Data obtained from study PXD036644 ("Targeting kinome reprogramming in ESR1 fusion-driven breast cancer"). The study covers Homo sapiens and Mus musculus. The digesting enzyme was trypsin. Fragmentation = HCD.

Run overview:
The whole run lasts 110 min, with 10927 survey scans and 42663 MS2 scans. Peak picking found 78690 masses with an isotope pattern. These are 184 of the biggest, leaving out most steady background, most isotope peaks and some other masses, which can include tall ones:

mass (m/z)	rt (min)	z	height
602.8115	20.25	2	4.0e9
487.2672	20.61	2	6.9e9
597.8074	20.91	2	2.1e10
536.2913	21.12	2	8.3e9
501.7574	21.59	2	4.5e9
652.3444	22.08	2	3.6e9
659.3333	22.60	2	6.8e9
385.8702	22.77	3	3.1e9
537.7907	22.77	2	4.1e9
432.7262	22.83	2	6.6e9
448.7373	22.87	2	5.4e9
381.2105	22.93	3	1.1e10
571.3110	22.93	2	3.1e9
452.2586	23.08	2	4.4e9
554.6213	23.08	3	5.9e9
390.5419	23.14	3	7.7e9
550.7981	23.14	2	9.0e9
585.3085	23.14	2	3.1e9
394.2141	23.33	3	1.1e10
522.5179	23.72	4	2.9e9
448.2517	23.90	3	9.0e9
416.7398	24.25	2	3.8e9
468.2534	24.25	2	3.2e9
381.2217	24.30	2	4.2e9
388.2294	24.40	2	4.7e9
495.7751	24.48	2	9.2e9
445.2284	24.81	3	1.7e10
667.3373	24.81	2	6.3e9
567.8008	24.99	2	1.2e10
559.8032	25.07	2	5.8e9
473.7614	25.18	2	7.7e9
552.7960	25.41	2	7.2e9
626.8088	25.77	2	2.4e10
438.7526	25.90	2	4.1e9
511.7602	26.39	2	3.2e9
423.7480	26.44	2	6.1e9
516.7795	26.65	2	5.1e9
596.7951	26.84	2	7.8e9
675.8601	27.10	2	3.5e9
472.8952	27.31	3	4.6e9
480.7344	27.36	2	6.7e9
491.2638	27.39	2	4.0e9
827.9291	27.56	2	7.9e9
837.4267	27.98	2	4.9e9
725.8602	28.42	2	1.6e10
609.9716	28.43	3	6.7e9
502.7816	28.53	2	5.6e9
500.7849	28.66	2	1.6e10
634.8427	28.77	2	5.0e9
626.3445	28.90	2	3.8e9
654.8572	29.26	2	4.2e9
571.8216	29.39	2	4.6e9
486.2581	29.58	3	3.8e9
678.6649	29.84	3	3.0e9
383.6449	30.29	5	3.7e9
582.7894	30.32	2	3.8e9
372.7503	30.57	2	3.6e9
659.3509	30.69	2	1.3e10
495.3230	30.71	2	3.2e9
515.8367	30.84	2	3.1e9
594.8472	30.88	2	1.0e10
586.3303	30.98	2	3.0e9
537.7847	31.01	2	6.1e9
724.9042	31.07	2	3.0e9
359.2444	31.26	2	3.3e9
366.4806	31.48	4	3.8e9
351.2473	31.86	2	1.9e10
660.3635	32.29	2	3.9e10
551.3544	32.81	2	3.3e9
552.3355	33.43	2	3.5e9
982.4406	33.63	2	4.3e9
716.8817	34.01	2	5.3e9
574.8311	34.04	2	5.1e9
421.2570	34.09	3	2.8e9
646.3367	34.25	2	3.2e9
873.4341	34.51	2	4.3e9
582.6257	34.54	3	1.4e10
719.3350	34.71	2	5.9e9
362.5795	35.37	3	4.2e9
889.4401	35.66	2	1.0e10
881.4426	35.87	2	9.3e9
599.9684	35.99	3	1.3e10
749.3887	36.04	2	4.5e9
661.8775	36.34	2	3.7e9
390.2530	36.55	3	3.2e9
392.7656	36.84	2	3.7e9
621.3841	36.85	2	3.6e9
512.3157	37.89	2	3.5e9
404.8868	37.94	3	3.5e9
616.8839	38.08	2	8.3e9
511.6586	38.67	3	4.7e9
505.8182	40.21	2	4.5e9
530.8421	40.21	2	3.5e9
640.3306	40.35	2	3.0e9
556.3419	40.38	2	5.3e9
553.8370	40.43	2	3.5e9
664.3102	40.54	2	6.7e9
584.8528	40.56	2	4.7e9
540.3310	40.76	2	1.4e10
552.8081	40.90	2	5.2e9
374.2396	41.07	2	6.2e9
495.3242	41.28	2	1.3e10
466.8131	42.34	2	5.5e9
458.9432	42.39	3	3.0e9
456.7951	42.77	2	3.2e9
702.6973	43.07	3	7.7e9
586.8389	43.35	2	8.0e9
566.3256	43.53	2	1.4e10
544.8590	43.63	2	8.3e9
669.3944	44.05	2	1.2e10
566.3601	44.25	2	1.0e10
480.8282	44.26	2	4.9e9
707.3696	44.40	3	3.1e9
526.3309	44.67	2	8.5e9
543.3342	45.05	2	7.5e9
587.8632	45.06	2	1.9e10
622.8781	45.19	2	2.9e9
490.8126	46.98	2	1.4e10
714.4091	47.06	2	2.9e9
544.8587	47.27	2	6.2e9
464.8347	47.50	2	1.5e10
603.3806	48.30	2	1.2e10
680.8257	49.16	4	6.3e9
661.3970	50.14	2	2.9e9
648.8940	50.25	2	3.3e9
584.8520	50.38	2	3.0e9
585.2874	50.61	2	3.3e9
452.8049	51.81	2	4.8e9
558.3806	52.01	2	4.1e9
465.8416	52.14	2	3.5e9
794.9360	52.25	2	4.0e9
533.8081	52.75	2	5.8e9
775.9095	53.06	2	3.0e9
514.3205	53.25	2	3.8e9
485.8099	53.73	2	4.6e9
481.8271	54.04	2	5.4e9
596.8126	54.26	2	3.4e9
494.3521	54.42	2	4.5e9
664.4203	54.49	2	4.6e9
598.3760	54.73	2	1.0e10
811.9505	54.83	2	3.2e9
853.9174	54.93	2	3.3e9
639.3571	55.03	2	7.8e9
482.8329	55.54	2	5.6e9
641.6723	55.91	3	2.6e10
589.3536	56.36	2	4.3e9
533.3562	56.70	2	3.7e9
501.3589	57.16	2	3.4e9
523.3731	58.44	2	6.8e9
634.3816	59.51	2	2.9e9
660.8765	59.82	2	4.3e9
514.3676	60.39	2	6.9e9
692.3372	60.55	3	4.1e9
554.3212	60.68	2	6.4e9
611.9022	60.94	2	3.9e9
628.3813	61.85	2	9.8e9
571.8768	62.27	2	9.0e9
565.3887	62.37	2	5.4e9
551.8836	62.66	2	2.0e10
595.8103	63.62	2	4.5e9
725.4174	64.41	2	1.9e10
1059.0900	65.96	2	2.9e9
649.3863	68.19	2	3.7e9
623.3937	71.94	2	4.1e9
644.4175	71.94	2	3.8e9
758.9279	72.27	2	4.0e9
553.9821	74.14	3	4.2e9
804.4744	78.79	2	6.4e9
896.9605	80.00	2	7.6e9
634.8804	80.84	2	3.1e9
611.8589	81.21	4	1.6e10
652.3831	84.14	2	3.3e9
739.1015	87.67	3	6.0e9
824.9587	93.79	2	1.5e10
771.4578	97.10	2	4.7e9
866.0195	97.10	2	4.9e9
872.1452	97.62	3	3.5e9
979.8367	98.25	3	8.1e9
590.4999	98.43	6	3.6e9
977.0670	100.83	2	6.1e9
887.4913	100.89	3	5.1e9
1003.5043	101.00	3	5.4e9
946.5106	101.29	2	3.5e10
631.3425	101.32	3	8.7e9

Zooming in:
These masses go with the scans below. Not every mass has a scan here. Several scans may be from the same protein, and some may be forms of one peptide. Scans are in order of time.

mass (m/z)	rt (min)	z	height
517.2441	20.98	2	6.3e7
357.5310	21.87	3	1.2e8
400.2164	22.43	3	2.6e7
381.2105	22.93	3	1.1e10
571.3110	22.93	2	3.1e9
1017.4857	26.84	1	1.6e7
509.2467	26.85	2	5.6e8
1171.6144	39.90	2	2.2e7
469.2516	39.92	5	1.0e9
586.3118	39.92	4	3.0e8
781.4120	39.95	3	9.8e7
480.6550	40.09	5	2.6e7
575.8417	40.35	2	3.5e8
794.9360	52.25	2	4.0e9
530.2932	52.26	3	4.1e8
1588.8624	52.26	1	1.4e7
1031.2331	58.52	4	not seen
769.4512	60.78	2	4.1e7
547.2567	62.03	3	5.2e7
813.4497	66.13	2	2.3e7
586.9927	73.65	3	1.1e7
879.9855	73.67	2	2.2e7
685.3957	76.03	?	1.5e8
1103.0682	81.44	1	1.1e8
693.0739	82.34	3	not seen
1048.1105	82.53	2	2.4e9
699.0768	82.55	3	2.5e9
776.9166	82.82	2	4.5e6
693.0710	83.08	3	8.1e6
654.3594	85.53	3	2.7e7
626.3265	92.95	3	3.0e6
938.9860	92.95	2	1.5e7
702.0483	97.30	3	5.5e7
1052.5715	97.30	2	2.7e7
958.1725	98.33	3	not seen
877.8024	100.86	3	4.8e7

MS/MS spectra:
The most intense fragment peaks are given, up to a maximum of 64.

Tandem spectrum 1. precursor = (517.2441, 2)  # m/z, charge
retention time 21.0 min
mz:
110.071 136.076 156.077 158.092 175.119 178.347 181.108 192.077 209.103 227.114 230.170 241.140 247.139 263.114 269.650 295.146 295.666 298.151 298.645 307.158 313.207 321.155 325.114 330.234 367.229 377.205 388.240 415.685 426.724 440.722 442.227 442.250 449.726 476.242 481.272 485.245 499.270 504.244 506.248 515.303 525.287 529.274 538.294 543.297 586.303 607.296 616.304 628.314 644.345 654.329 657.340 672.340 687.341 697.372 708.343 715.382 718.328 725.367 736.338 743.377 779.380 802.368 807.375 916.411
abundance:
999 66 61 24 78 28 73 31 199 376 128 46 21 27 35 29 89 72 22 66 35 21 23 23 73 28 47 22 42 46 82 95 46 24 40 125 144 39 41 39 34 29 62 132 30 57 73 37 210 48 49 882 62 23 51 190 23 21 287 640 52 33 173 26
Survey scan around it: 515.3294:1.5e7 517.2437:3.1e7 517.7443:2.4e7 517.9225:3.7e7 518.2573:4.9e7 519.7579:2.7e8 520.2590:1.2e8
Fragment annotation: y2 +HA (227.114); y3 +A (298.151); b1 +[+229.1629]-M[+15.9949] (377.205); b2 +E (506.248); b3 +T (607.296); b4 +E (736.338); b5 +A (807.375); y2-H2O (209.103); b2-CH4SO (442.250); b3-CH4SO (543.297); b4-CH4SO (672.340); b4-H2O (718.328); b5-CH4SO (743.377); a4 (708.343); a5 (779.380); parent-CH4SO^2 (485.245); imm H (110.071); intact tag (230.170)
Peptide call: [+229.1629]-M[+15.9949]ETEAHA
Reliability: 0.99

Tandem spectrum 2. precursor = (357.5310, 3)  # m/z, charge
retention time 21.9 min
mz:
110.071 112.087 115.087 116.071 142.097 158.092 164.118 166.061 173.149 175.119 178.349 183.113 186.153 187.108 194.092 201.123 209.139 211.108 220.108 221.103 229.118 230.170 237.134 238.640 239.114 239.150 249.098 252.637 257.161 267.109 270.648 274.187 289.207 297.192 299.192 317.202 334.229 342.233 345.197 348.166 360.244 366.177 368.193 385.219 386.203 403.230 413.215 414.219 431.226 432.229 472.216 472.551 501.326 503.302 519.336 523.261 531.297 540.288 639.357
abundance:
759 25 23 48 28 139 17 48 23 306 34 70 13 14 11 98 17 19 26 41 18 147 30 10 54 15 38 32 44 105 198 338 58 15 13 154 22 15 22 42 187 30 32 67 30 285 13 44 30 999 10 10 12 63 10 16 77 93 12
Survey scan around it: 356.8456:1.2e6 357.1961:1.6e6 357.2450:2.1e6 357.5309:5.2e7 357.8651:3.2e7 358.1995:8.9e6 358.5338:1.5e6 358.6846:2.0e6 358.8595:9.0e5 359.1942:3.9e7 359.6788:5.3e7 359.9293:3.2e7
Fragment annotation: y1 +R (175.119); y2 +V (274.187); y3 +E (403.230); y4 +H (540.288); y4^2 (270.648); y5 +V (639.357); b1 +[+229.1629]-S (317.202); b2 +D (432.229); b3 +V (531.297); y1-NH3 (158.092); y2-NH3 (257.161); y3-H2O (385.219); y3-NH3 (386.203); y4-NH3 (523.261); b2-H2O (414.219); a1 (289.207); a3 (503.302); int. EV-CO (201.123); int. VH-CO (209.139); int. EV-H2O (211.108); int. EV (229.118); int. VH (237.134); int. HE-CO (239.114); int. HE-H2O (249.098); int. HE (267.109); int. VHE-H2O (348.166); int. VHE (366.177); imm H (110.071); imm R-NH3 (112.087); intact tag (230.170)
Peptide call: [+229.1629]-SDVHEVR
Reliability: 0.99

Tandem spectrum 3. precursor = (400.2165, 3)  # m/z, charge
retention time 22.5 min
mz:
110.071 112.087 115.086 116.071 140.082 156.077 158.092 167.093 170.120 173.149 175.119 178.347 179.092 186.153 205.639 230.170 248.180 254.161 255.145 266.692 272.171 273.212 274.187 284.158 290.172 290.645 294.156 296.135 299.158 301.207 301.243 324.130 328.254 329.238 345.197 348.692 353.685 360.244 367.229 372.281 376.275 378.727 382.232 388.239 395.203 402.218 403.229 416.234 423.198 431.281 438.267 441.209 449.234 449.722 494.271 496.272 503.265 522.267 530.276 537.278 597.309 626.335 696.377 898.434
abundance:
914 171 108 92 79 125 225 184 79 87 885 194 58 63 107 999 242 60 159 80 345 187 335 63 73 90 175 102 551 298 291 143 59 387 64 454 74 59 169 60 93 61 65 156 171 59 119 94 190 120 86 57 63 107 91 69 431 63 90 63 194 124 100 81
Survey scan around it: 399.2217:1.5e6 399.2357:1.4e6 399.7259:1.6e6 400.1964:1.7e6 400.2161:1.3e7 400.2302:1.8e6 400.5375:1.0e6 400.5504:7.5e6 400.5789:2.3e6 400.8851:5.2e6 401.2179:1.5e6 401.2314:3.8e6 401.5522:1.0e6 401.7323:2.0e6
Relative to scan 2, the neutral mass is about 128.06 Da heavier. Shared peaks include that scan's y1, y2 and y3.
Fragment annotation: y1 +R (175.119); y2 +V (274.187); y3 +E (403.229); y4 +H[+57.0215] (597.309); y4^2 (299.158); y5 +V (696.377); y5^2 (348.692); y7 +SD (898.434); y7^2 (449.722); b1 +[+229.1629]-A (301.207); b2 +S (388.239); b3 +D (503.265); y1-NH3 (158.092); y4-NH3^2 (290.645); y7-NH3^2 (441.209); a1 (273.212); a2 (360.244); int. VH[+57.0215] (294.156); int. H[+57.0215]E-CO (296.135); int. H[+57.0215]E (324.130); int. VH[+57.0215]E (423.198); int. VH[+57.0215]EV (522.267); imm H (110.071); imm R-NH3 (112.087); intact tag (230.170)
Peptide call: [+229.1629]-ASDVH[+57.0215]EVR
Reliability: 0.90

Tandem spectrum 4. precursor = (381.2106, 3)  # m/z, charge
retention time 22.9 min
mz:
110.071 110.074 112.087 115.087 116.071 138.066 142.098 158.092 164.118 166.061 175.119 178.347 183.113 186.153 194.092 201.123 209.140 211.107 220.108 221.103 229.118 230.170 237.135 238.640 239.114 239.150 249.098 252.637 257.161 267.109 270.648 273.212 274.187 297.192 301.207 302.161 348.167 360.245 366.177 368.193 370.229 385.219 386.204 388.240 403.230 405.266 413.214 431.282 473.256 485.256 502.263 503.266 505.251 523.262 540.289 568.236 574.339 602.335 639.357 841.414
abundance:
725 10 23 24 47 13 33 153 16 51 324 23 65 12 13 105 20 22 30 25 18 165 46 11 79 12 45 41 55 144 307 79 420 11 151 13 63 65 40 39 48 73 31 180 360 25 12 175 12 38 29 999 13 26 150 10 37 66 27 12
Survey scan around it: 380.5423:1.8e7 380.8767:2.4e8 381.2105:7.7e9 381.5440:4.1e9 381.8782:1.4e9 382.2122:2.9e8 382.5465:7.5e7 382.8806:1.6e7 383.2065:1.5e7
Against scan 3, this peptide measures about 57.02 Da lighter. Recurring here: that scan's b1, b2, b3, y1, y2 and y3. Shifted by that mass, divided by the ion's charge: scan 3's y4 to 540.289, y4^2 to 270.648, y5 to 639.357, y7 to 841.414.
Fragment annotation: y1 +R (175.119); y2 +V (274.187); y3 +E (403.230); y4 +H (540.289); y4^2 (270.648); y5 +V (639.357); y7 +SD (841.414); b1 +[+229.1629]-A (301.207); b2 +S (388.240); b3 +D (503.266); b4 +V (602.335); y1-NH3 (158.092); y2-NH3 (257.161); y3-H2O (385.219); y3-NH3 (386.204); y4-NH3 (523.262); b2-H2O (370.229); b3-H2O (485.256); a1 (273.212); a2 (360.245); a4 (574.339); int. EV-CO (201.123); int. VH-CO (209.140); int. EV-H2O (211.107); int. EV (229.118); int. VH (237.135); int. HE-CO (239.114); int. HE-H2O (249.098); int. HE (267.109); int. VHE-H2O (348.167); int. VHE (366.177); imm H (110.071); imm R-NH3 (112.087); intact tag (230.170)
Peptide call: [+229.1629]-ASDVHEVR
Reliability: 0.99

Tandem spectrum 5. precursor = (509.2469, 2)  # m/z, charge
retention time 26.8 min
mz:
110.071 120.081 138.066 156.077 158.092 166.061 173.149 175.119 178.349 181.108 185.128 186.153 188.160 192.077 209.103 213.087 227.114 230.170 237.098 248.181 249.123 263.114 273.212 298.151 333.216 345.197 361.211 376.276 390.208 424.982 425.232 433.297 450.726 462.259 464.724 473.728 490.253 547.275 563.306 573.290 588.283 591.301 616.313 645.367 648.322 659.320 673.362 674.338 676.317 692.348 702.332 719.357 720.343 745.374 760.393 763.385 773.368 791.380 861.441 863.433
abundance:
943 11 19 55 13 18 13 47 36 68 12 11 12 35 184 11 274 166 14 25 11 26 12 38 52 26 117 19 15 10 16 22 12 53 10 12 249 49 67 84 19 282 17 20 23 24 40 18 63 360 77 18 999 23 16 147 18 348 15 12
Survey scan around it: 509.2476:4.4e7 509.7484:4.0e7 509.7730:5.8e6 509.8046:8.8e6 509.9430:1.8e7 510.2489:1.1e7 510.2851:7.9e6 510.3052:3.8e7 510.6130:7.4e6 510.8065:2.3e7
Compared with scan 1, the neutral mass is about 15.99 Da lighter. The peaks in common include scan 1's y2 and y3. Shifted by that mass: scan 1's b1 to 361.211, b2 to 490.253, b3 to 591.301, b4 to 720.343, b5 to 791.380.
Fragment annotation: y2 +HA (227.114); y3 +A (298.151); b1 +[+229.1629]-M (361.211); b2 +E (490.253); b3 +T (591.301); b4 +E (720.343); b5 +A (791.380); b6^2 +H (464.724); y2-H2O (209.103); b3-H2O (573.290); b4-H2O (702.332); b5-H2O (773.368); a1 (333.216); a2 (462.259); a3 (563.306); a4 (692.348); a5 (763.385); imm H (110.071); intact tag (230.170)
Peptide call: [+229.1629]-METEAHA
Reliability: 0.99

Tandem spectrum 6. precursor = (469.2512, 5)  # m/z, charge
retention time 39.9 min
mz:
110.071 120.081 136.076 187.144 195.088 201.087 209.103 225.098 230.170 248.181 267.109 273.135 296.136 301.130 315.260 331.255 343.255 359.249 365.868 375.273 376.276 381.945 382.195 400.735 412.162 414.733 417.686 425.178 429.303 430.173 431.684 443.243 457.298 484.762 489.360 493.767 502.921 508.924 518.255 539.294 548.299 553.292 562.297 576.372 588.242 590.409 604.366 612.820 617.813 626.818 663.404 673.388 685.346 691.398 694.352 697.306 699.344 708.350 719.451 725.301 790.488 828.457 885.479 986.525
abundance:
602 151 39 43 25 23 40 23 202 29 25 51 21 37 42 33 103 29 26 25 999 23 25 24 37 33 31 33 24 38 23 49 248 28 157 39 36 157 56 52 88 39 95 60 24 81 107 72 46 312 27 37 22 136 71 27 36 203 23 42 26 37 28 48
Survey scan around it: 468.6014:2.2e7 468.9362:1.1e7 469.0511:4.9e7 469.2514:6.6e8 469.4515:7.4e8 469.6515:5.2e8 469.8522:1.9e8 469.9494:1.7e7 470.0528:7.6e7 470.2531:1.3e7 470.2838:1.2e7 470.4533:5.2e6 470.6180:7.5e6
Fragment annotation: y1 +K[+229.1629] (376.276); y2 +I (489.360); y3 +T (590.409); y4 +E (719.451); y5 +A (790.488); b1 +[+229.1629]-L (343.255); b2 +N (457.298); b3 +F (604.366); b4 +S (691.398); b5 +H (828.457); b5^2 (414.733); b6 +G (885.479); b6^2 (443.243); b7 +T (986.525); b7^2 (493.767); b8^2 +H (562.297); b9^2 +E (626.818); b10^2 +Y (708.350); b11^3 +H (518.255); y1-NH3 (359.249); b4-H2O (673.388); b7-H2O^2 (484.762); b8-H2O^2 (553.292); b9-H2O^2 (617.813); b10-H2O^2 (699.344); a1 (315.260); a2 (429.303); a3 (576.372); a4 (663.404); int. HG (195.088); int. AE (201.087); int. HA (209.103); int. SH (225.098); int. HE (267.109); int. YH-CO (273.135); int. HGT (296.136); int. YH (301.130); int. HEY-H2O (412.162); int. GTHE (425.178); int. HEY (430.173); imm H (110.071); imm F (120.081); imm Y (136.076); intact tag (230.170)
Peptide call: [+229.1629]-LNFSHGTHEYHAETIK[+229.1629]
Reliability: 0.99

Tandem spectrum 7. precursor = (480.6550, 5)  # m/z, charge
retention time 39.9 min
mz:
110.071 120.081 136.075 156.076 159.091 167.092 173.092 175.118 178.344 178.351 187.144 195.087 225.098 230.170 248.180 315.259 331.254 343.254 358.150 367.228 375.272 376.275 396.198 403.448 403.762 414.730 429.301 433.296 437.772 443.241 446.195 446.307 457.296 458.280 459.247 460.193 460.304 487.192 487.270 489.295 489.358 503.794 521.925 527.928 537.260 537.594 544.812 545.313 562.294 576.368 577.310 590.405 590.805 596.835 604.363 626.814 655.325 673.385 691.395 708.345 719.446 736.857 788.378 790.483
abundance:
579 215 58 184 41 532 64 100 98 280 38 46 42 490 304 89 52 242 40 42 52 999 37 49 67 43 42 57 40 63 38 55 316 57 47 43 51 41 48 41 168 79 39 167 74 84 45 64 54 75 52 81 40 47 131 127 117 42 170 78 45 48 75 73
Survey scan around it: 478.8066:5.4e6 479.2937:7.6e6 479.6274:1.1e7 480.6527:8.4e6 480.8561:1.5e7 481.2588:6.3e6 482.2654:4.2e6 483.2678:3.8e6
Fragment annotation: y1 +K[+229.1629] (376.275); y2 +I (489.358); y3 +T (590.405); y4 +E (719.446); y5 +A (790.483); b1 +[+229.1629]-L (343.254); b2 +N (457.296); b3 +F (604.363); b4 +S (691.395); b5^2 +H (414.730); b6^2 +G (443.241); b8^2 +TH (562.294); b9^2 +E (626.814); b10^2 +Y (708.345); b11^3 +H[+57.0215] (537.260); b4-H2O (673.385); a1 (315.259); a2 (429.301); a3 (576.368); int. HG-CO (167.092); int. HG (195.087); int. SH (225.098); int. YH[+57.0215] (358.150); int. EYH[+57.0215] (487.192); imm H (110.071); imm F (120.081); imm Y (136.075); intact tag (230.170); b11^3 isotope (537.594)
Peptide call: [+229.1629]-LNFSHGTHEYH[+57.0215]AETIK[+229.1629]
Reliability: 0.45
Also possible: [+229.1629]-LNFSHGTH[+57.0215]EYHAETIK[+229.1629] (confidence 0.25); another sequence or form (confidence 0.30)

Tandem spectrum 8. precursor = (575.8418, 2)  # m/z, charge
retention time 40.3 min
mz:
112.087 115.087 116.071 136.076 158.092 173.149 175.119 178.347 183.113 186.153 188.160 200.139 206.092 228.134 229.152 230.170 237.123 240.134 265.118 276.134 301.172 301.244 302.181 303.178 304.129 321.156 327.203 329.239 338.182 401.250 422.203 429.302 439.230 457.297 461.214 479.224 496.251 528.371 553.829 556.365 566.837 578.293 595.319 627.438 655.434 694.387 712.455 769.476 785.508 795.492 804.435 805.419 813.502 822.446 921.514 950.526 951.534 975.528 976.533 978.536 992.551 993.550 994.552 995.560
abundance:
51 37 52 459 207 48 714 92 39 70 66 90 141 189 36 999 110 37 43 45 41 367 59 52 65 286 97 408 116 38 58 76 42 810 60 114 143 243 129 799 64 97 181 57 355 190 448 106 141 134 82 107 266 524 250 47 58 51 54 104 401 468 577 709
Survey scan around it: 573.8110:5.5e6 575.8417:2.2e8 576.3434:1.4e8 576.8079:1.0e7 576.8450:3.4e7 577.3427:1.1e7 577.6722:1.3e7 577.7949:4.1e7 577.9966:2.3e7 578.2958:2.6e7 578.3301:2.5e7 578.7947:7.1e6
Fragment annotation: y1 +R (175.119); y2 +Y (338.182); y3 +T (439.230); y4 +G (496.251); y5 +V (595.319); y6 +V (694.387); y7 +Q (822.446); b1 +[+229.1629]-V (329.239); b2 +Q (457.297); b3 +V (556.365); b4 +V (655.434); b5 +G (712.455); b6 +T (813.502); y1-NH3 (158.092); y2-NH3 (321.156); y3-NH3 (422.203); y4-NH3 (479.224); y5-NH3 (578.293); y7-H2O (804.435); y7-NH3 (805.419); b6-H2O (795.492); a1 (301.244); a2 (429.302); a3 (528.371); a4 (627.438); a6 (785.508); parent-H2O^2 (566.837); int. QV-CO (200.139); int. QV (228.134); int. TY-CO (237.123); int. TY (265.118); int. QVV (327.203); imm R-NH3 (112.087); imm Y (136.076); intact tag (230.170)
Peptide call: [+229.1629]-VQVVGTYR
Reliability: 0.99

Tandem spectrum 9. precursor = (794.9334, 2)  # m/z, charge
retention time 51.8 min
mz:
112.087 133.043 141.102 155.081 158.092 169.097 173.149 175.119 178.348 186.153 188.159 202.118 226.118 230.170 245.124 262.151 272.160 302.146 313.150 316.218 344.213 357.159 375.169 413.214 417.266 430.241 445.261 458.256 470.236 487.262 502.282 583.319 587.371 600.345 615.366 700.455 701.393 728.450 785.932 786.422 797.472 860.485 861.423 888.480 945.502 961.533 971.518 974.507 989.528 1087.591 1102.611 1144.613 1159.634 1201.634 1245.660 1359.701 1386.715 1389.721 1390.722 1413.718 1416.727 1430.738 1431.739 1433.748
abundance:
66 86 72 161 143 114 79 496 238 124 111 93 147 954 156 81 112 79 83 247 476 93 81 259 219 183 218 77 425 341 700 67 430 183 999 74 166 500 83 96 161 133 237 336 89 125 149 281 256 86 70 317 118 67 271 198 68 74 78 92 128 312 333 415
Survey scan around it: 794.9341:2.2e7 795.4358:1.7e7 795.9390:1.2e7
Fragment annotation: y1 +R (175.119); y2 +S (262.151); y4 +PA (430.241); y5 +G (487.262); y6 +I (600.345); y7 +T (701.393); y8 +C[+57.0215] (861.423); y9 +I (974.507); y10 +I (1087.591); y11 +G (1144.613); y12 +T (1245.660); b1 +[+229.1629]-N (344.213); b2 +T (445.261); b3 +G (502.282); b4 +I (615.366); b5 +I (728.450); b6 +C[+57.0215] (888.480); b7 +T (989.528); b8 +I (1102.611); b9 +G (1159.634); y1-NH3 (158.092); y2-NH3 (245.124); y4-NH3 (413.214); y5-NH3 (470.236); y6-NH3 (583.319); b7-H2O (971.518); a1 (316.218); a2 (417.266); a4 (587.371); a5 (700.455); a6 (860.485); a7 (961.533); parent-H2O^2 (785.932); parent-NH3^2 (786.422); int. PA-CO (141.102); int. GP (155.081); int. PA (169.097); int. GPA (226.118); int. TGI (272.160); int. GPAS (313.150); int. IC[+57.0215]T-H2O (357.159); int. IC[+57.0215]T (375.169); imm R-NH3 (112.087); imm C(cam) (133.043); intact tag (230.170)
Peptide call: [+229.1629]-NTGIIC[+57.0215]TIGPASR
Reliability: 0.99

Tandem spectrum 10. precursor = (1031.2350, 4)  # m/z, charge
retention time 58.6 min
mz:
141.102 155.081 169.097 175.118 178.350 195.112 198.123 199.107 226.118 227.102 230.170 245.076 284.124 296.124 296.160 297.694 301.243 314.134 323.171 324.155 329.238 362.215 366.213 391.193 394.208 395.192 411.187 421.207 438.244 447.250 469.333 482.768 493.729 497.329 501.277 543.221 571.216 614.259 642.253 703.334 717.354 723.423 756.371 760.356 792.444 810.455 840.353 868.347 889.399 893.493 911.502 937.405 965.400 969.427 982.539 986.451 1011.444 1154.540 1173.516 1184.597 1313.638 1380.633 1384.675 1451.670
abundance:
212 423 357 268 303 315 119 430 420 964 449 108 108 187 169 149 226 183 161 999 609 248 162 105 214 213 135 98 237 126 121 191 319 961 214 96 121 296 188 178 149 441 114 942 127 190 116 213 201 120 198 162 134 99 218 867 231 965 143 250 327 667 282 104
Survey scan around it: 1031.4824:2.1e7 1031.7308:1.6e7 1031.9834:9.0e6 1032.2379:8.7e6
Fragment annotation: y1 +R (175.118); y3 +SE (391.193); y6 +PSQ (703.334); y7 +G (760.356); y8 +E (889.399); y9 +P (986.451); y9^2 (493.729); y11 +PA (1154.540); y13 +PE (1380.633); y14 +A (1451.670); y19^2 (1011.444); b1 +[+229.1629]-V (329.238); b3 +PA (497.329); b5 +PE (723.423); b6 +S (810.455); b7 +T (911.502); b8 +A (982.539); b10 +SD (1184.597); b11 +E (1313.638); b12 +A (1384.675); y9-NH3 (969.427); b6-H2O (792.444); b7-H2O (893.493); a1 (301.243); a3 (469.333); int. PA-CO (141.102); int. PG (155.081); int. PA (169.097); int. PP (195.112); int. PE-CO (199.107); int. APG (226.118); int. PE (227.102); int. DE (245.076); int. PEG (284.124); int. PES-H2O (296.124); int. PES (314.134); int. PGAP (323.171); int. PPE (324.155); int. PGAPA (394.208); int. PAPE (395.192); int. PPES (411.187); int. PPEP (421.207); int. PPESC[+57.0215] (571.216); int. PPESC[+57.0215]A (642.253); intact tag (230.170)
Peptide call: [+229.1629]-VPAPESTASDEAPGAPAPPEPPESC[+57.0215]APEPAPEGPSQSER
Reliability: 0.99

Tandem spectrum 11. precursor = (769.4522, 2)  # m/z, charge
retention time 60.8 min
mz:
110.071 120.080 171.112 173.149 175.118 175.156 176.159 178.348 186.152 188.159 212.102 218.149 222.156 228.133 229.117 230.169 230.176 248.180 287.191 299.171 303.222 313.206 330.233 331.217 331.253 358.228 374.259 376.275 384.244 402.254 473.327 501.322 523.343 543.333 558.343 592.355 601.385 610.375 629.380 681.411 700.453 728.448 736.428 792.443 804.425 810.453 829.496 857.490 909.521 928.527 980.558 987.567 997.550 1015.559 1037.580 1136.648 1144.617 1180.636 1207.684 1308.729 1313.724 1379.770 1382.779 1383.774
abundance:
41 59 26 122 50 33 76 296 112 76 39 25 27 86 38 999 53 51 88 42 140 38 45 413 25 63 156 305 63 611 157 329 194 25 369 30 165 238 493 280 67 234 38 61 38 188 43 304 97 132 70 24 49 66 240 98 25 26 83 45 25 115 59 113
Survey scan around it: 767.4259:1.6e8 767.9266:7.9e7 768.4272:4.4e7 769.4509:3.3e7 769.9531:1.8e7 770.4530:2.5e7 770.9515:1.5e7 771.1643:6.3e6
Fragment annotation: y1 +K[+229.1629] (376.275); y2 +F (523.343); y3 +S (610.375); y4 +A (681.411); y5 +E (810.453); y6 +V (909.521); y7 +A (980.558); y8 +G (1037.580); y9 +V (1136.648); y10 +A (1207.684); b1 +[+229.1629]-T (331.217); b2 +A (402.254); b3 +V (501.322); b4 +G (558.343); b5 +A (629.380); b6 +V (728.448); b7 +E (857.490); b8 +A (928.527); b9 +S (1015.559); y5-H2O (792.443); b2-H2O (384.244); b9-H2O (997.550); b10-H2O (1144.617); a1 (303.222); a2 (374.259); a3 (473.327); a5 (601.385); a6 (700.453); a7 (829.496); a9 (987.567); int. AV (171.112); int. AVG (228.133); int. VE (229.117); int. AVGA (299.171); imm F (120.080); intact tag (230.169)
Peptide call: [+229.1629]-TAVGAVEASFK[+229.1629]
Reliability: 0.99

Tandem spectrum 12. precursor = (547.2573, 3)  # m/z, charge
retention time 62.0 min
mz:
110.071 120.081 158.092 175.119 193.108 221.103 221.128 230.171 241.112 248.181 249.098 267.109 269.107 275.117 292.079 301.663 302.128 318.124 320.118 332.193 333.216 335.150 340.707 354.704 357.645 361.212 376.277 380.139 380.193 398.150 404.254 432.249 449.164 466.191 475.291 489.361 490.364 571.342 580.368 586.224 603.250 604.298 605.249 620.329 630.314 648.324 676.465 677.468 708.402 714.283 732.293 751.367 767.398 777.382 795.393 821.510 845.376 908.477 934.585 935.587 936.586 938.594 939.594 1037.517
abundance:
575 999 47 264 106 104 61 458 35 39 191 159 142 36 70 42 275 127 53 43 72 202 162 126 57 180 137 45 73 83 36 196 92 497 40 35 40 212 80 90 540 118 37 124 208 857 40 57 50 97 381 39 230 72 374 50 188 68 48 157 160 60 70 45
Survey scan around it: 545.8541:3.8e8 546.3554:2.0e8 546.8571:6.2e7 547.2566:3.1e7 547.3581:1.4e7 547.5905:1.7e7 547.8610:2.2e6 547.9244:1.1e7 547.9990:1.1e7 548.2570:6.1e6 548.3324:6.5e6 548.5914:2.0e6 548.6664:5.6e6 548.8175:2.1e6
Fragment annotation: y1 +R (175.119); y2 +C[+57.0215] (335.150); y3 +M (466.191); y4 +H (603.250); y4^2 (302.128); y5 +E (732.293); y6 +L (845.376); b1 +[+229.1629]-M (361.212); b2 +A (432.249); b4 +DT (648.324); b5 +F (795.393); b6 +L (908.477); b7 +E (1037.517); y1-NH3 (158.092); y2-NH3 (318.124); y3-NH3 (449.164); y4-NH3 (586.224); y5-H2O (714.283); y5-H2O^2 (357.645); b4-H2O (630.314); b5-H2O (777.382); a1 (333.216); a2 (404.254); a4 (620.329); a5 (767.398); int. HM-CO (241.112); int. EH-H2O (249.098); int. EH (267.109); int. HM (269.107); int. MC[+57.0215] (292.079); int. EHM-H2O (380.139); int. LEH (380.193); int. EHM (398.150); imm H (110.071); imm F (120.081); intact tag (230.171)
Peptide call: [+229.1629]-MADTFLEHMC[+57.0215]R
Reliability: 0.99

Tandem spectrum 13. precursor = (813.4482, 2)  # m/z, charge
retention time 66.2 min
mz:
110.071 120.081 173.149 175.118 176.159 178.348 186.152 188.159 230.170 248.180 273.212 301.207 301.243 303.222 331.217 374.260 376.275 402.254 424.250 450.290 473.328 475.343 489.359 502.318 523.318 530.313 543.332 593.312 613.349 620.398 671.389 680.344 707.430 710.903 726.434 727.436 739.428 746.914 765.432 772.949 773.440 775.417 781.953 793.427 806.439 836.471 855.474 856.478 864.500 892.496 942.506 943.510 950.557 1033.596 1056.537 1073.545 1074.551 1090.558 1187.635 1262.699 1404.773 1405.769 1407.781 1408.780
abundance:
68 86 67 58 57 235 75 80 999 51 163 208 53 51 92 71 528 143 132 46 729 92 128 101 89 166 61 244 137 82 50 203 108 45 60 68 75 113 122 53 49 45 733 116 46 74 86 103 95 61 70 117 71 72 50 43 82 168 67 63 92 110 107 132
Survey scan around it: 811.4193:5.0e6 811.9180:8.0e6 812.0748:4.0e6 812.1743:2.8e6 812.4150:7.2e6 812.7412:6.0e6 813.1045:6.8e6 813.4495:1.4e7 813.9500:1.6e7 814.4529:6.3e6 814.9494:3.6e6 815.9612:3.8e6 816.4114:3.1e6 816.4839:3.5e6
Fragment annotation: y1 +K[+229.1629] (376.275); y2 +I (489.359); y3 +M (620.398); y4 +S (707.430); y5 +E (836.471); b1 +[+229.1629]-A (301.207); b2 +T (402.254); b3 +Q (530.313); b4-CH4SO (613.349); b5-CH4SO (726.434); b6-CH4SO (855.474); b7-CH4SO (942.506); b8-CH4SO (1073.545); a1 (273.212); a2 (374.260); a3 (502.318); intact tag (230.170)
Peptide call: [+229.1629]-ATQM[+15.9949]LESMIK[+229.1629]
Reliability: 0.99

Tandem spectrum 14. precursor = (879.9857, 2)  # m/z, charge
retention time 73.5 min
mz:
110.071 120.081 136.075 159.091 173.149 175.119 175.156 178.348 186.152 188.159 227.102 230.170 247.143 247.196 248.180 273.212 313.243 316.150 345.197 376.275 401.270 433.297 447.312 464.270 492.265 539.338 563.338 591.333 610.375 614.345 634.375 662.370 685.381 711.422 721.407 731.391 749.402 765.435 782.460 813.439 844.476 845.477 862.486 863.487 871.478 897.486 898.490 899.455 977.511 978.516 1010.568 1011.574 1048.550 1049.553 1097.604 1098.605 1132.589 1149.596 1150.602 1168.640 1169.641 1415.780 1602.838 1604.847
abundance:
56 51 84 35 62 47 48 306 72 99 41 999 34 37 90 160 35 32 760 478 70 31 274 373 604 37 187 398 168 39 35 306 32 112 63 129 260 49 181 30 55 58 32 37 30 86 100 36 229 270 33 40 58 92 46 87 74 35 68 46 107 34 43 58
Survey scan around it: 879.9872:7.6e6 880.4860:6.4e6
Fragment annotation: y1 +K[+229.1629] (376.275); y2 +A (447.312); y3 +Y (610.375); y4 +T (711.422); y5 +A (782.460); y6 +D (897.486); y7 +I (1010.568); y8 +S (1097.604); y9 +A (1168.640); b1 +[+229.1629]-D (345.197); b2 +F (492.265); b3 +V (591.333); b4 +A (662.370); b5 +S (749.402); b6 +I (862.486); b7 +D (977.511); b8 +A (1048.550); b9 +T (1149.596); y5-NH3 (765.435); b5-H2O (731.391); b6-H2O (844.476); a2 (464.270); a3 (563.338); a4 (634.375); a5 (721.407); parent-NH3^2 (871.478); int. FV (247.143); int. SID (316.150); imm F (120.081); imm Y (136.075); intact tag (230.170); b6-H2O isotope (845.477); b7 isotope (978.516); y7 isotope (1011.574)
Peptide call: [+229.1629]-DFVASIDATYAK[+229.1629]
Reliability: 0.99

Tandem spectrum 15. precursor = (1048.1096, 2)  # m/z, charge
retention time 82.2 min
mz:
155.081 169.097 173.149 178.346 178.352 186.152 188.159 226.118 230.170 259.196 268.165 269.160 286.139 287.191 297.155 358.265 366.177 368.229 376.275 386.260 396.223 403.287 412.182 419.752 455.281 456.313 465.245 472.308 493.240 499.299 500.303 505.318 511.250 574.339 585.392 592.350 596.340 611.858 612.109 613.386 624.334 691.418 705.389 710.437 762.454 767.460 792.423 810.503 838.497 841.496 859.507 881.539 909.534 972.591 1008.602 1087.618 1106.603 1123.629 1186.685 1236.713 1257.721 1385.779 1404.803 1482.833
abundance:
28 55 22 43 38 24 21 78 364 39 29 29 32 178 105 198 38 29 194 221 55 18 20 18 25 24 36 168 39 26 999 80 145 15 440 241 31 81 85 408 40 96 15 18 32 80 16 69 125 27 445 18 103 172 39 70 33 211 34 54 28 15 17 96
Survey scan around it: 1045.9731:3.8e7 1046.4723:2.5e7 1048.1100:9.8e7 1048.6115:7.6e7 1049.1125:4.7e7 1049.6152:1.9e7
Fragment annotation: y1 +K[+229.1629] (376.275); y2 +E (505.318); y3 +S (592.350); y4 +V (691.418); y5 +A (762.454); y6 +P (859.507); y7 +L (972.591); y8 +D (1087.618); y9 +V (1186.685); y10 +A (1257.721); y12 +GA (1385.779); y13 +P (1482.833); b1 +[+229.1629]-G (287.191); b2 +V (386.260); b3 +N (500.303); b4 +L (613.386); b5 +P (710.437); b6 +G (767.460); b7 +A (838.497); b8 +A (909.534); b9 +V (1008.602); b10 +D (1123.629); b11 +L (1236.713); b13 +PA (1404.803); y3-H2O (574.339); y6-H2O (841.496); b10-NH3 (1106.603); a1 (259.196); a2 (358.265); a3 (472.308); a4 (585.392); a7 (810.503); a8 (881.539); int. PG (155.081); int. PA (169.097); int. PGA (226.118); int. LPG (268.165); int. AVD (286.139); int. PGAA (297.155); int. PGAAV (396.223); int. PGAAVD (511.250); intact tag (230.170)
Peptide call: [+229.1629]-GVNLPGAAVDLPAVSEK[+229.1629]
Reliability: 0.99

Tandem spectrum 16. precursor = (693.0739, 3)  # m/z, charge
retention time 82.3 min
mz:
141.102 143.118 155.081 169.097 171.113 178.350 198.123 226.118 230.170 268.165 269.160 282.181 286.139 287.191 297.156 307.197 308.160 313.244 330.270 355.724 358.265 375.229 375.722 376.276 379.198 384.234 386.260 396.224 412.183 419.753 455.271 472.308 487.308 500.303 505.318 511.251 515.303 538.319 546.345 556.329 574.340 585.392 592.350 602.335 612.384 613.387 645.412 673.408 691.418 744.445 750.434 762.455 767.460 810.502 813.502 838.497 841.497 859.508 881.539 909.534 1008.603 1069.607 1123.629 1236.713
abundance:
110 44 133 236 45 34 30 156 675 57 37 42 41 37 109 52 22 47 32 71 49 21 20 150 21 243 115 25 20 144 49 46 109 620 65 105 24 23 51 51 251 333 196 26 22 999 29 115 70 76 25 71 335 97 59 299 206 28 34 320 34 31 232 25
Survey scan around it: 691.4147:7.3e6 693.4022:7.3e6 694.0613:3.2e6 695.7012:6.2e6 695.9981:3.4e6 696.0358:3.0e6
Compared with scan 15, the neutral mass is about 18.00 Da lighter. Recurring here: scan 15's b6, b7, b8, b9, b10, b11, y1 and y2. Moved by the same mass: scan 15's y3 to 574.340, y4 to 673.408, y5 to 744.445, y6 to 841.497, y8 to 1069.607.
Fragment annotation: y1 +K[+229.1629] (376.276); y2 +E (505.318); y3 +S[-18.0106] (574.340); y4 +V (673.408); y5 +A (744.445); y6 +P (841.497); y8 +DL (1069.607); b1 +[+229.1629]-G (287.191); b2 +V (386.260); b3 +N (500.303); b4 +L (613.387); b6 +PG (767.460); b7 +A (838.497); b8 +A (909.534); b9 +V (1008.603); b10 +D (1123.629); b11 +L (1236.713); y2-H2O (487.308); y3-H2O (556.329); b6-NH3 (750.434); a2 (358.265); a3 (472.308); a4 (585.392); a7 (810.502); a8 (881.539); int. PA-CO (141.102); int. AV-CO (143.118); int. PG (155.081); int. PA (169.097); int. AV (171.113); int. PGA (226.118); int. LPG (268.165); int. LPA (282.181); int. AVD (286.139); int. PGAA (297.156); int. PGAAV (396.224); int. PGAAVD (511.251); intact tag (230.170)
Peptide call: [+229.1629]-GVNLPGAAVDLPAVS[-18.0106]EK[+229.1629]
Reliability: 0.60
Also possible: another sequence or form (confidence 0.40)

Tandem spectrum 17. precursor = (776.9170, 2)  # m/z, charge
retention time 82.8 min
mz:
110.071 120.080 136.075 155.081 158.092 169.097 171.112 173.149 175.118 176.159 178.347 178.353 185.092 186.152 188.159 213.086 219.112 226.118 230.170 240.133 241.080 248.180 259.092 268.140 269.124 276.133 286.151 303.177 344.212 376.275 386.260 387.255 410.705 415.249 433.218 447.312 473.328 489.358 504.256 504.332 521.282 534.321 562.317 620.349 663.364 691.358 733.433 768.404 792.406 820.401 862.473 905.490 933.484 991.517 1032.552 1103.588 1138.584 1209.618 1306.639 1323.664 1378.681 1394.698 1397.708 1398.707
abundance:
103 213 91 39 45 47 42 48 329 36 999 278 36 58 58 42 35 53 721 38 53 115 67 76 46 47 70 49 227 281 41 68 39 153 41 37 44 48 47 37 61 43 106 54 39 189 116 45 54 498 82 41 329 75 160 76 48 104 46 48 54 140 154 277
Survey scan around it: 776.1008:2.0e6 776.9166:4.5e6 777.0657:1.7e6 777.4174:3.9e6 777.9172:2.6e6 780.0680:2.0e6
Fragment annotation: y1 +R (175.118); y2 +Q (303.177); y4 +AF (521.282); y5 +V (620.349); y6 +L (733.433); y7 +E (862.473); y8 +E (991.517); y9 +F (1138.584); y10 +A (1209.618); b1 +[+229.1629]-N (344.212); b2 +A (415.249); b3 +F (562.317); b4 +E (691.358); b5 +E (820.401); b6 +L (933.484); b7 +V (1032.552); b8 +A (1103.588); y1-NH3 (158.092); y2-NH3 (286.151); y3-NH3 (433.218); y4-NH3 (504.256); a2 (387.255); a3 (534.321); a4 (663.364); a5 (792.406); a6 (905.490); parent-NH3^2 (768.404); int. VA (171.112); int. AF (219.112); int. EE-H2O (241.080); int. EE (259.092); int. FQ (276.133); imm F (120.080); intact tag (230.170)
Peptide call: [+229.1629]-NAFEELVAFQR
Reliability: 0.99

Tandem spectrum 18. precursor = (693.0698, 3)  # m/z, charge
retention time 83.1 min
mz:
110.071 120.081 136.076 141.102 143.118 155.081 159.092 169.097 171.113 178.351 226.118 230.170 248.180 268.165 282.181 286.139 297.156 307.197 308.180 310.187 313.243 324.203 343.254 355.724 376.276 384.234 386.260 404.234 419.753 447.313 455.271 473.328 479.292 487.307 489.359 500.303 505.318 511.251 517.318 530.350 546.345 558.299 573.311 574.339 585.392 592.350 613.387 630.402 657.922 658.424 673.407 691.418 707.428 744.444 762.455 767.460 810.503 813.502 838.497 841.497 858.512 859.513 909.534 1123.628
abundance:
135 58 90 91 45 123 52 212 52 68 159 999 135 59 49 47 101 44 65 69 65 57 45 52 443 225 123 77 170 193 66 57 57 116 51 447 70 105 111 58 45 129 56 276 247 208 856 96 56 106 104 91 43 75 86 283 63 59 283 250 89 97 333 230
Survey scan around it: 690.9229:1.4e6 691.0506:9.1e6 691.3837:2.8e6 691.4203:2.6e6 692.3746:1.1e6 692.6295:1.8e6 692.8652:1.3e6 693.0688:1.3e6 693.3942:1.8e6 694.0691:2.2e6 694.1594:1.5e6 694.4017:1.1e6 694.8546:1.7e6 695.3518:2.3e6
Fragment annotation: no ion series assigned
Peptide call: unknown

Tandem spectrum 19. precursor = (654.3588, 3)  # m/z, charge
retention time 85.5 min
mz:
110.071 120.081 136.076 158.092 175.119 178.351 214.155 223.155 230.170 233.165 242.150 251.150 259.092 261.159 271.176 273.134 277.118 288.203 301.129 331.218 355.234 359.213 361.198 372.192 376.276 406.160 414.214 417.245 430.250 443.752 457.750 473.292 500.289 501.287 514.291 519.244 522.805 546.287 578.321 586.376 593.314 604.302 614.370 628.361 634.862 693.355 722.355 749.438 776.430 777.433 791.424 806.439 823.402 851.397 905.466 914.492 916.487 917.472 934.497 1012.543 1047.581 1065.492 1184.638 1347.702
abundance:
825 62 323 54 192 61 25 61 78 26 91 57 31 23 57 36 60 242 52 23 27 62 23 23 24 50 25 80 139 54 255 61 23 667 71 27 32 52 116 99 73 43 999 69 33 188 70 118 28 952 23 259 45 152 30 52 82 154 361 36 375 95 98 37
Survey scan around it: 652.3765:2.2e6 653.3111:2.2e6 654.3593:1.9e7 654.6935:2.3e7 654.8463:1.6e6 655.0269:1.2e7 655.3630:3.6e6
Fragment annotation: y1 +R (175.119); y2 +L (288.203); y3 +E (417.245); y4 +E (546.287); y5 +F (693.355); y6 +L (806.439); y7 +Q (934.497); y8 +L (1047.581); y9 +H (1184.638); y10 +Y (1347.702); b1 +[+229.1629]-E (359.213); b2 +A (430.250); b3 +A (501.287); b4 +I (614.370); b5 +Y (777.433); b6 +H (914.492); b6^2 (457.750); b7^2 +L (514.291); b8^2 +Q (578.321); b9^2 +L (634.862); y1-NH3 (158.092); y2-NH3 (271.176); y7-H2O (916.487); y7-NH3 (917.472); a1 (331.218); a3 (473.292); a4 (586.376); a5 (749.438); int. LQ-CO (214.155); int. HL-CO (223.155); int. LF-CO (233.165); int. LQ (242.150); int. HL (251.150); int. EE (259.092); int. LF (261.159); int. YH-CO (273.134); int. FE (277.118); int. YH (301.129); int. LQL (355.234); int. FEE (406.160); int. IYH (414.214); int. LFEE (519.244); imm H (110.071); imm F (120.081); imm Y (136.076); intact tag (230.170)
Peptide call: [+229.1629]-EAAIYHLQLFEELR
Reliability: 0.99

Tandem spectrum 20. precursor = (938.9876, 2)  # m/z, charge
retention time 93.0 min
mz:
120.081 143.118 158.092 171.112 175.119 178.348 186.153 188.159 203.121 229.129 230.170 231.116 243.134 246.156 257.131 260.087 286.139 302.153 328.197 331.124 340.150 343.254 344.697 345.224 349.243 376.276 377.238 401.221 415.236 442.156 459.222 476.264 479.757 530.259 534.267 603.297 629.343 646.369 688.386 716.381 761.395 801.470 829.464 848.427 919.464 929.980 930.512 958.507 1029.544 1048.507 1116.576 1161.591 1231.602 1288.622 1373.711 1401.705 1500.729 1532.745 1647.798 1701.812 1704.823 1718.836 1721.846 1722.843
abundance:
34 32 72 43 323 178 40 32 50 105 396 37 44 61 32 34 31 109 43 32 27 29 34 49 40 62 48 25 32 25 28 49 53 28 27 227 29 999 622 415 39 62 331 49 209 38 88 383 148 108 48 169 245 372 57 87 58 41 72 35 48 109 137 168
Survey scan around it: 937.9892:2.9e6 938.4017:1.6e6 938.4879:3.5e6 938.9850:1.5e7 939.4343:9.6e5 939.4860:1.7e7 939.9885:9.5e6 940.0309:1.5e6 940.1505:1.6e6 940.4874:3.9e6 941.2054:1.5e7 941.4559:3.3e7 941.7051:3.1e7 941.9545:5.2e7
Fragment annotation: y1 +R (175.119); y2 +A (246.156); y3 +V (345.224); y4 +M (476.264); y6 +GI (646.369); y7 +D (761.395); y8 +S (848.427); y9 +A (919.464); y10 +E (1048.507); y11 +L (1161.591); y14 +D[-18.0106]EI (1500.729); b1 +[+229.1629]-F (377.238); b3 +D[-18.0106]E (603.297); b4 +I (716.381); b5 +L (829.464); b6 +E (958.507); b7 +A (1029.544); b8 +S (1116.576); b9 +D (1231.602); b10 +G (1288.622); b11 +I (1401.705); b12 +M (1532.745); y1-NH3 (158.092); y2-NH3 (229.129); y3-NH3 (328.197); y6-NH3 (629.343); a1 (349.243); a4 (688.386); a5 (801.470); a6 (930.512); a11 (1373.711); parent-H2O^2 (929.980); int. GI-CO (143.118); int. GI (171.112); int. MV-CO (203.121); int. MV (231.116); int. EI (243.134); int. SDG (260.087); int. DGI (286.139); int. GIM (302.153); int. ASDG (331.124); int. D[-18.0106]EI (340.150); int. GIMV (401.221); int. IMVA (415.236); imm F (120.081); intact tag (230.170)
Peptide call: [+229.1629]-FD[-18.0106]EILEASDGIMVAR
Reliability: 0.85
Also possible: [+229.1629]-FDE[-18.0106]ILEASDGIMVAR (confidence 0.05)

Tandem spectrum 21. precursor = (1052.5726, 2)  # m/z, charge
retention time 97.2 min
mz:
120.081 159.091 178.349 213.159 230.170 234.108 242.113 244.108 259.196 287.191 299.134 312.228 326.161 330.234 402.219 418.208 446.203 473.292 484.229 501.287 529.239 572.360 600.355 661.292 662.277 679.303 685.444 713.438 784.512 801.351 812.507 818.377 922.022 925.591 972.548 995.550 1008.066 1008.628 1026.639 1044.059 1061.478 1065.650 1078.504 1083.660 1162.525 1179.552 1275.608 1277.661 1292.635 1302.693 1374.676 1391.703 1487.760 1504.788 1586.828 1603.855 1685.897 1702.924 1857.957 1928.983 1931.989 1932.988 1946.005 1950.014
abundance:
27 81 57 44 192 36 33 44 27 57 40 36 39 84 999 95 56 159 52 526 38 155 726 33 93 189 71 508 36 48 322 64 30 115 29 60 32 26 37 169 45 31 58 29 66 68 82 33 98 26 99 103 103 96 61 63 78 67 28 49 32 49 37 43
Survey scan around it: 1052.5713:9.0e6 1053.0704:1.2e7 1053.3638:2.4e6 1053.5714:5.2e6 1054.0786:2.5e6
Fragment annotation: y2 +TN (234.108); y7 (679.303); y10 +GWR (1078.504); y11 +T (1179.552); y12 +L (1292.635); y13 +V (1391.703); y14 +I (1504.788); y15 +V (1603.855); y16 +V (1702.924); b1 +[+229.1629]-G (287.191); b2 +D (402.219); b3 +V (501.287); b4 +V (600.355); b5 +I (713.438); b6 +V (812.507); b7 +L (925.591); b8 +T (1026.639); b9 +G (1083.660); y7-H2O (661.292); y7-NH3 (662.277); y8-NH3 (818.377); y10-NH3 (1061.478); y11-NH3 (1162.525); y12-NH3 (1275.608); y13-NH3 (1374.676); y14-NH3 (1487.760); y15-NH3 (1586.828); y16-NH3 (1685.897); b8-H2O (1008.628); b9-H2O (1065.650); a1 (259.196); a3 (473.292); a4 (572.360); a5 (685.444); a6 (784.512); parent-NH3^2 (1044.059); int. VI (213.159); int. PGS (242.113); int. GW (244.108); int. PGSG (299.134); int. VVI (312.228); int. PGSGF (446.203); imm F (120.081); imm W (159.091); intact tag (230.170)
Peptide call: [+229.1629]-GDVVIVLTGWRPGSGFTN
Reliability: 0.99

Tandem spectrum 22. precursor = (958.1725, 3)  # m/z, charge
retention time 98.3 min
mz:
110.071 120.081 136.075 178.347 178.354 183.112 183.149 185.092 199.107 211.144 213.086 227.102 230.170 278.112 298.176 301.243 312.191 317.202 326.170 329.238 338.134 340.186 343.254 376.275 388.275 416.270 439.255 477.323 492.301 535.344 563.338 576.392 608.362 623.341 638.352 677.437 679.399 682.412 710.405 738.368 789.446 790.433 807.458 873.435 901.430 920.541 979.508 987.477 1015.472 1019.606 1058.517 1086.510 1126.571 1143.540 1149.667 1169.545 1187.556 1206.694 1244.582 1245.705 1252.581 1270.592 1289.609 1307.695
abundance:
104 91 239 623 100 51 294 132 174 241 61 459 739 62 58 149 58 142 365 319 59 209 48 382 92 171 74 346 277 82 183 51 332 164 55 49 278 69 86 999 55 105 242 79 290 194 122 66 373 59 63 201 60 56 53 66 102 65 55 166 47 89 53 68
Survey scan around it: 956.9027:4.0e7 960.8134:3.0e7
Fragment annotation: y1 +K[+229.1629] (376.275); y2 +T (477.323); y3 +M (608.362); y4 +A (679.399); y5 +Q (807.458); y6 +I (920.541); y7 +V (1019.606); y9 +PE (1245.705); b1 +[+229.1629]-V (329.238); b2 +Y (492.301); b3 +M (623.341); b4 +D (738.368); b5 +Y (901.430); b6 +N (1015.472); b7 +A (1086.510); b8 +T (1187.556); y5-H2O (789.446); y5-NH3 (790.433); b8-H2O (1169.545); b9-H2O (1270.592); a1 (301.243); a5 (873.435); a6 (987.477); a7 (1058.517); int. PL-CO (183.149); int. TP (199.107); int. PL (211.144); int. EP (227.102); int. YN (278.112); int. TPL (312.191); int. PEV (326.170); int. PLE (340.186); int. PEVI (439.255); int. PEVIQA (638.352); imm Y (136.075); intact tag (230.170)
Peptide call: [+229.1629]-VYMDYNATTPLEPEVIQAMTK[+229.1629]
Reliability: 0.90
Probably co-isolated: [+229.1629]-SVFFGPDFITVTK[+229.1629] (2+, m/z 958.55): b2 (416.270); b3 (563.338); y3 (576.392); y4 (677.437); b4 (710.405); b7 (979.508); b8 (1126.571); y8 (1149.667); y9 (1206.694)

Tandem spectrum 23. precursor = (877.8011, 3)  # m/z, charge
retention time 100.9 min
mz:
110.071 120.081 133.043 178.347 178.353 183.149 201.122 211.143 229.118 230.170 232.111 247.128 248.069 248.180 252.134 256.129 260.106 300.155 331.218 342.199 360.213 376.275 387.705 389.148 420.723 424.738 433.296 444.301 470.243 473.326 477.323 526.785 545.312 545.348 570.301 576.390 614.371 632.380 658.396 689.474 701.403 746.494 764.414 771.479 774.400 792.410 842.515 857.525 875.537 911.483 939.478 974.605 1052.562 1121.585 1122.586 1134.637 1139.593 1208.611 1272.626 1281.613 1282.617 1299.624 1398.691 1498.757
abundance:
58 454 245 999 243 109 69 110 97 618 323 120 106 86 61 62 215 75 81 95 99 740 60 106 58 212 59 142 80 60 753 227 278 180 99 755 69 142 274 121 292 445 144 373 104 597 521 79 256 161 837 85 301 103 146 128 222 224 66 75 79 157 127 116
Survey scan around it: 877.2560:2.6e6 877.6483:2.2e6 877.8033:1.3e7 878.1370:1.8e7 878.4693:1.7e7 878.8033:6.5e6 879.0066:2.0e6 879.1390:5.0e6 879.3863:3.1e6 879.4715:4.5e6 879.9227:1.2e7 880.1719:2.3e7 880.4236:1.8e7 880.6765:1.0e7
Fragment annotation: y1 +K[+229.1629] (376.275); y2 +T (477.323); y3 +V (576.390); y4 +I (689.474); y5 +G (746.494); y6 +E (875.537); y7 +V (974.605); y8 +C[+57.0215] (1134.637); b1 +[+229.1629]-T (331.218); b2 +L (444.301); b3 +T (545.348); b4 +S (632.380); b5 +C[+57.0215] (792.410); b6 +F (939.478); b7 +L (1052.562); b8 +S (1139.593); b9 +C[+57.0215] (1299.624); b10 +V (1398.691); y6-H2O (857.525); y14-H2O^2 (911.483); b4-H2O (614.371); b5-H2O (774.400); b8-H2O (1121.585); b9-H2O (1281.613); a5 (764.414); int. LS (201.122); int. VE (229.118); int. C[+57.0215]V-CO (232.111); int. SC[+57.0215] (248.069); int. C[+57.0215]V (260.106); int. EGI (300.155); int. C[+57.0215]VE (389.148); imm F (120.081); imm C(cam) (133.043); intact tag (230.170); b9-H2O isotope (1282.617)
Peptide call: [+229.1629]-TLTSC[+57.0215]FLSC[+57.0215]VVC[+57.0215]VEGIVTK[+229.1629]
Reliability: 0.99

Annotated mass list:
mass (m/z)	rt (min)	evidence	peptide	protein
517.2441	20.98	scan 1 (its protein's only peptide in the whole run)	[+229.1629]-M[+15.9949]ETEAHA	CA12 (rests on one peptide)
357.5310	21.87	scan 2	[+229.1629]-SDVHEVR	PKM
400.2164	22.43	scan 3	[+229.1629]-ASDVH[+57.0215]EVR	PKM
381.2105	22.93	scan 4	[+229.1629]-ASDVHEVR	PKM
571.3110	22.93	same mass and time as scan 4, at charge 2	[+229.1629]-ASDVHEVR	PKM
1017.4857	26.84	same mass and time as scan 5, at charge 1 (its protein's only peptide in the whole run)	[+229.1629]-METEAHA	CA12 (rests on one peptide)
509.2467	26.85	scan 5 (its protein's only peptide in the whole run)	[+229.1629]-METEAHA	CA12 (rests on one peptide)
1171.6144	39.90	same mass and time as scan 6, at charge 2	[+229.1629]-LNFSHGTHEYHAETIK[+229.1629]	PKM
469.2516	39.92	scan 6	[+229.1629]-LNFSHGTHEYHAETIK[+229.1629]	PKM
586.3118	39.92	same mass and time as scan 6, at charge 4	[+229.1629]-LNFSHGTHEYHAETIK[+229.1629]	PKM
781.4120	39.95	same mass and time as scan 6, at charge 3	[+229.1629]-LNFSHGTHEYHAETIK[+229.1629]	PKM
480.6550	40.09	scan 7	[+229.1629]-LNFSHGTHEYH[+57.0215]AETIK[+229.1629] (only a guess)	PKM, if the peptide is right
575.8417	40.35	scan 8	[+229.1629]-VQVVGTYR	MCM3
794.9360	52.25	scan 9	[+229.1629]-NTGIIC[+57.0215]TIGPASR	PKM
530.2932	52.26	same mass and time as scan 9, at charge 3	[+229.1629]-NTGIIC[+57.0215]TIGPASR	PKM
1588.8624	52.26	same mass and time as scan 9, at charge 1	[+229.1629]-NTGIIC[+57.0215]TIGPASR	PKM
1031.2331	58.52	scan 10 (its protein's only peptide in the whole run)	[+229.1629]-VPAPESTASDEAPGAPAPPEPPESC[+57.0215]APEPAPEGPSQSER	Mxra7 (rests on one peptide)
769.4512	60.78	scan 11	[+229.1629]-TAVGAVEASFK[+229.1629]	PKM
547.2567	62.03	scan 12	[+229.1629]-MADTFLEHMC[+57.0215]R	PKM
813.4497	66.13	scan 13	[+229.1629]-ATQM[+15.9949]LESMIK[+229.1629]	PKM
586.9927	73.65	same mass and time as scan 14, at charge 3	[+229.1629]-DFVASIDATYAK[+229.1629]	MCM3
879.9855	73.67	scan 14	[+229.1629]-DFVASIDATYAK[+229.1629]	MCM3
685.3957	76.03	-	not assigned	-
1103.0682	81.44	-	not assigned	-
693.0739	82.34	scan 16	[+229.1629]-GVNLPGAAVDLPAVS[-18.0106]EK[+229.1629] (uncertain)	PKM, if the peptide is right
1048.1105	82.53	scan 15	[+229.1629]-GVNLPGAAVDLPAVSEK[+229.1629]	PKM
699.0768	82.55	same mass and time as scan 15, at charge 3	[+229.1629]-GVNLPGAAVDLPAVSEK[+229.1629]	PKM
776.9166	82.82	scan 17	[+229.1629]-NAFEELVAFQR	MCM3
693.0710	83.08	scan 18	not assigned	-
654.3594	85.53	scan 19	[+229.1629]-EAAIYHLQLFEELR	PKM
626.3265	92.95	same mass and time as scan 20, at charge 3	[+229.1629]-FD[-18.0106]EILEASDGIMVAR (site uncertain)	PKM
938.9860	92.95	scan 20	[+229.1629]-FD[-18.0106]EILEASDGIMVAR (site uncertain)	PKM
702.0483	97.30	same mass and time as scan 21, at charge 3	[+229.1629]-GDVVIVLTGWRPGSGFTN	PKM
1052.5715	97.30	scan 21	[+229.1629]-GDVVIVLTGWRPGSGFTN	PKM
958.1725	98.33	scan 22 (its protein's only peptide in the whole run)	[+229.1629]-VYMDYNATTPLEPEVIQAMTK[+229.1629]	SCLY (rests on one peptide)
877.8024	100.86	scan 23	[+229.1629]-TLTSC[+57.0215]FLSC[+57.0215]VVC[+57.0215]VEGIVTK[+229.1629]	MCM3

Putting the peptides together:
- Scans 2, 3, 4, 6, 9, 11, 12, 13, 15, 19, 20 and 21: 11 peptides of Pyruvate kinase PKM (PKM, P14618). These scans cover residues 22-32, 44-56, 74-89, 208-224, 248-255, 280-294, 327-336, 386-399, 412-422 and 506-523 of its 531 residues. Scans 7 and 16 may belong here too.
- Scans 8, 14, 17 and 23: 4 peptides of DNA replication licensing factor MCM3 (MCM3, P25205). These scans cover residues 68-78, 82-93, 115-133 and 235-242 of its 808 residues.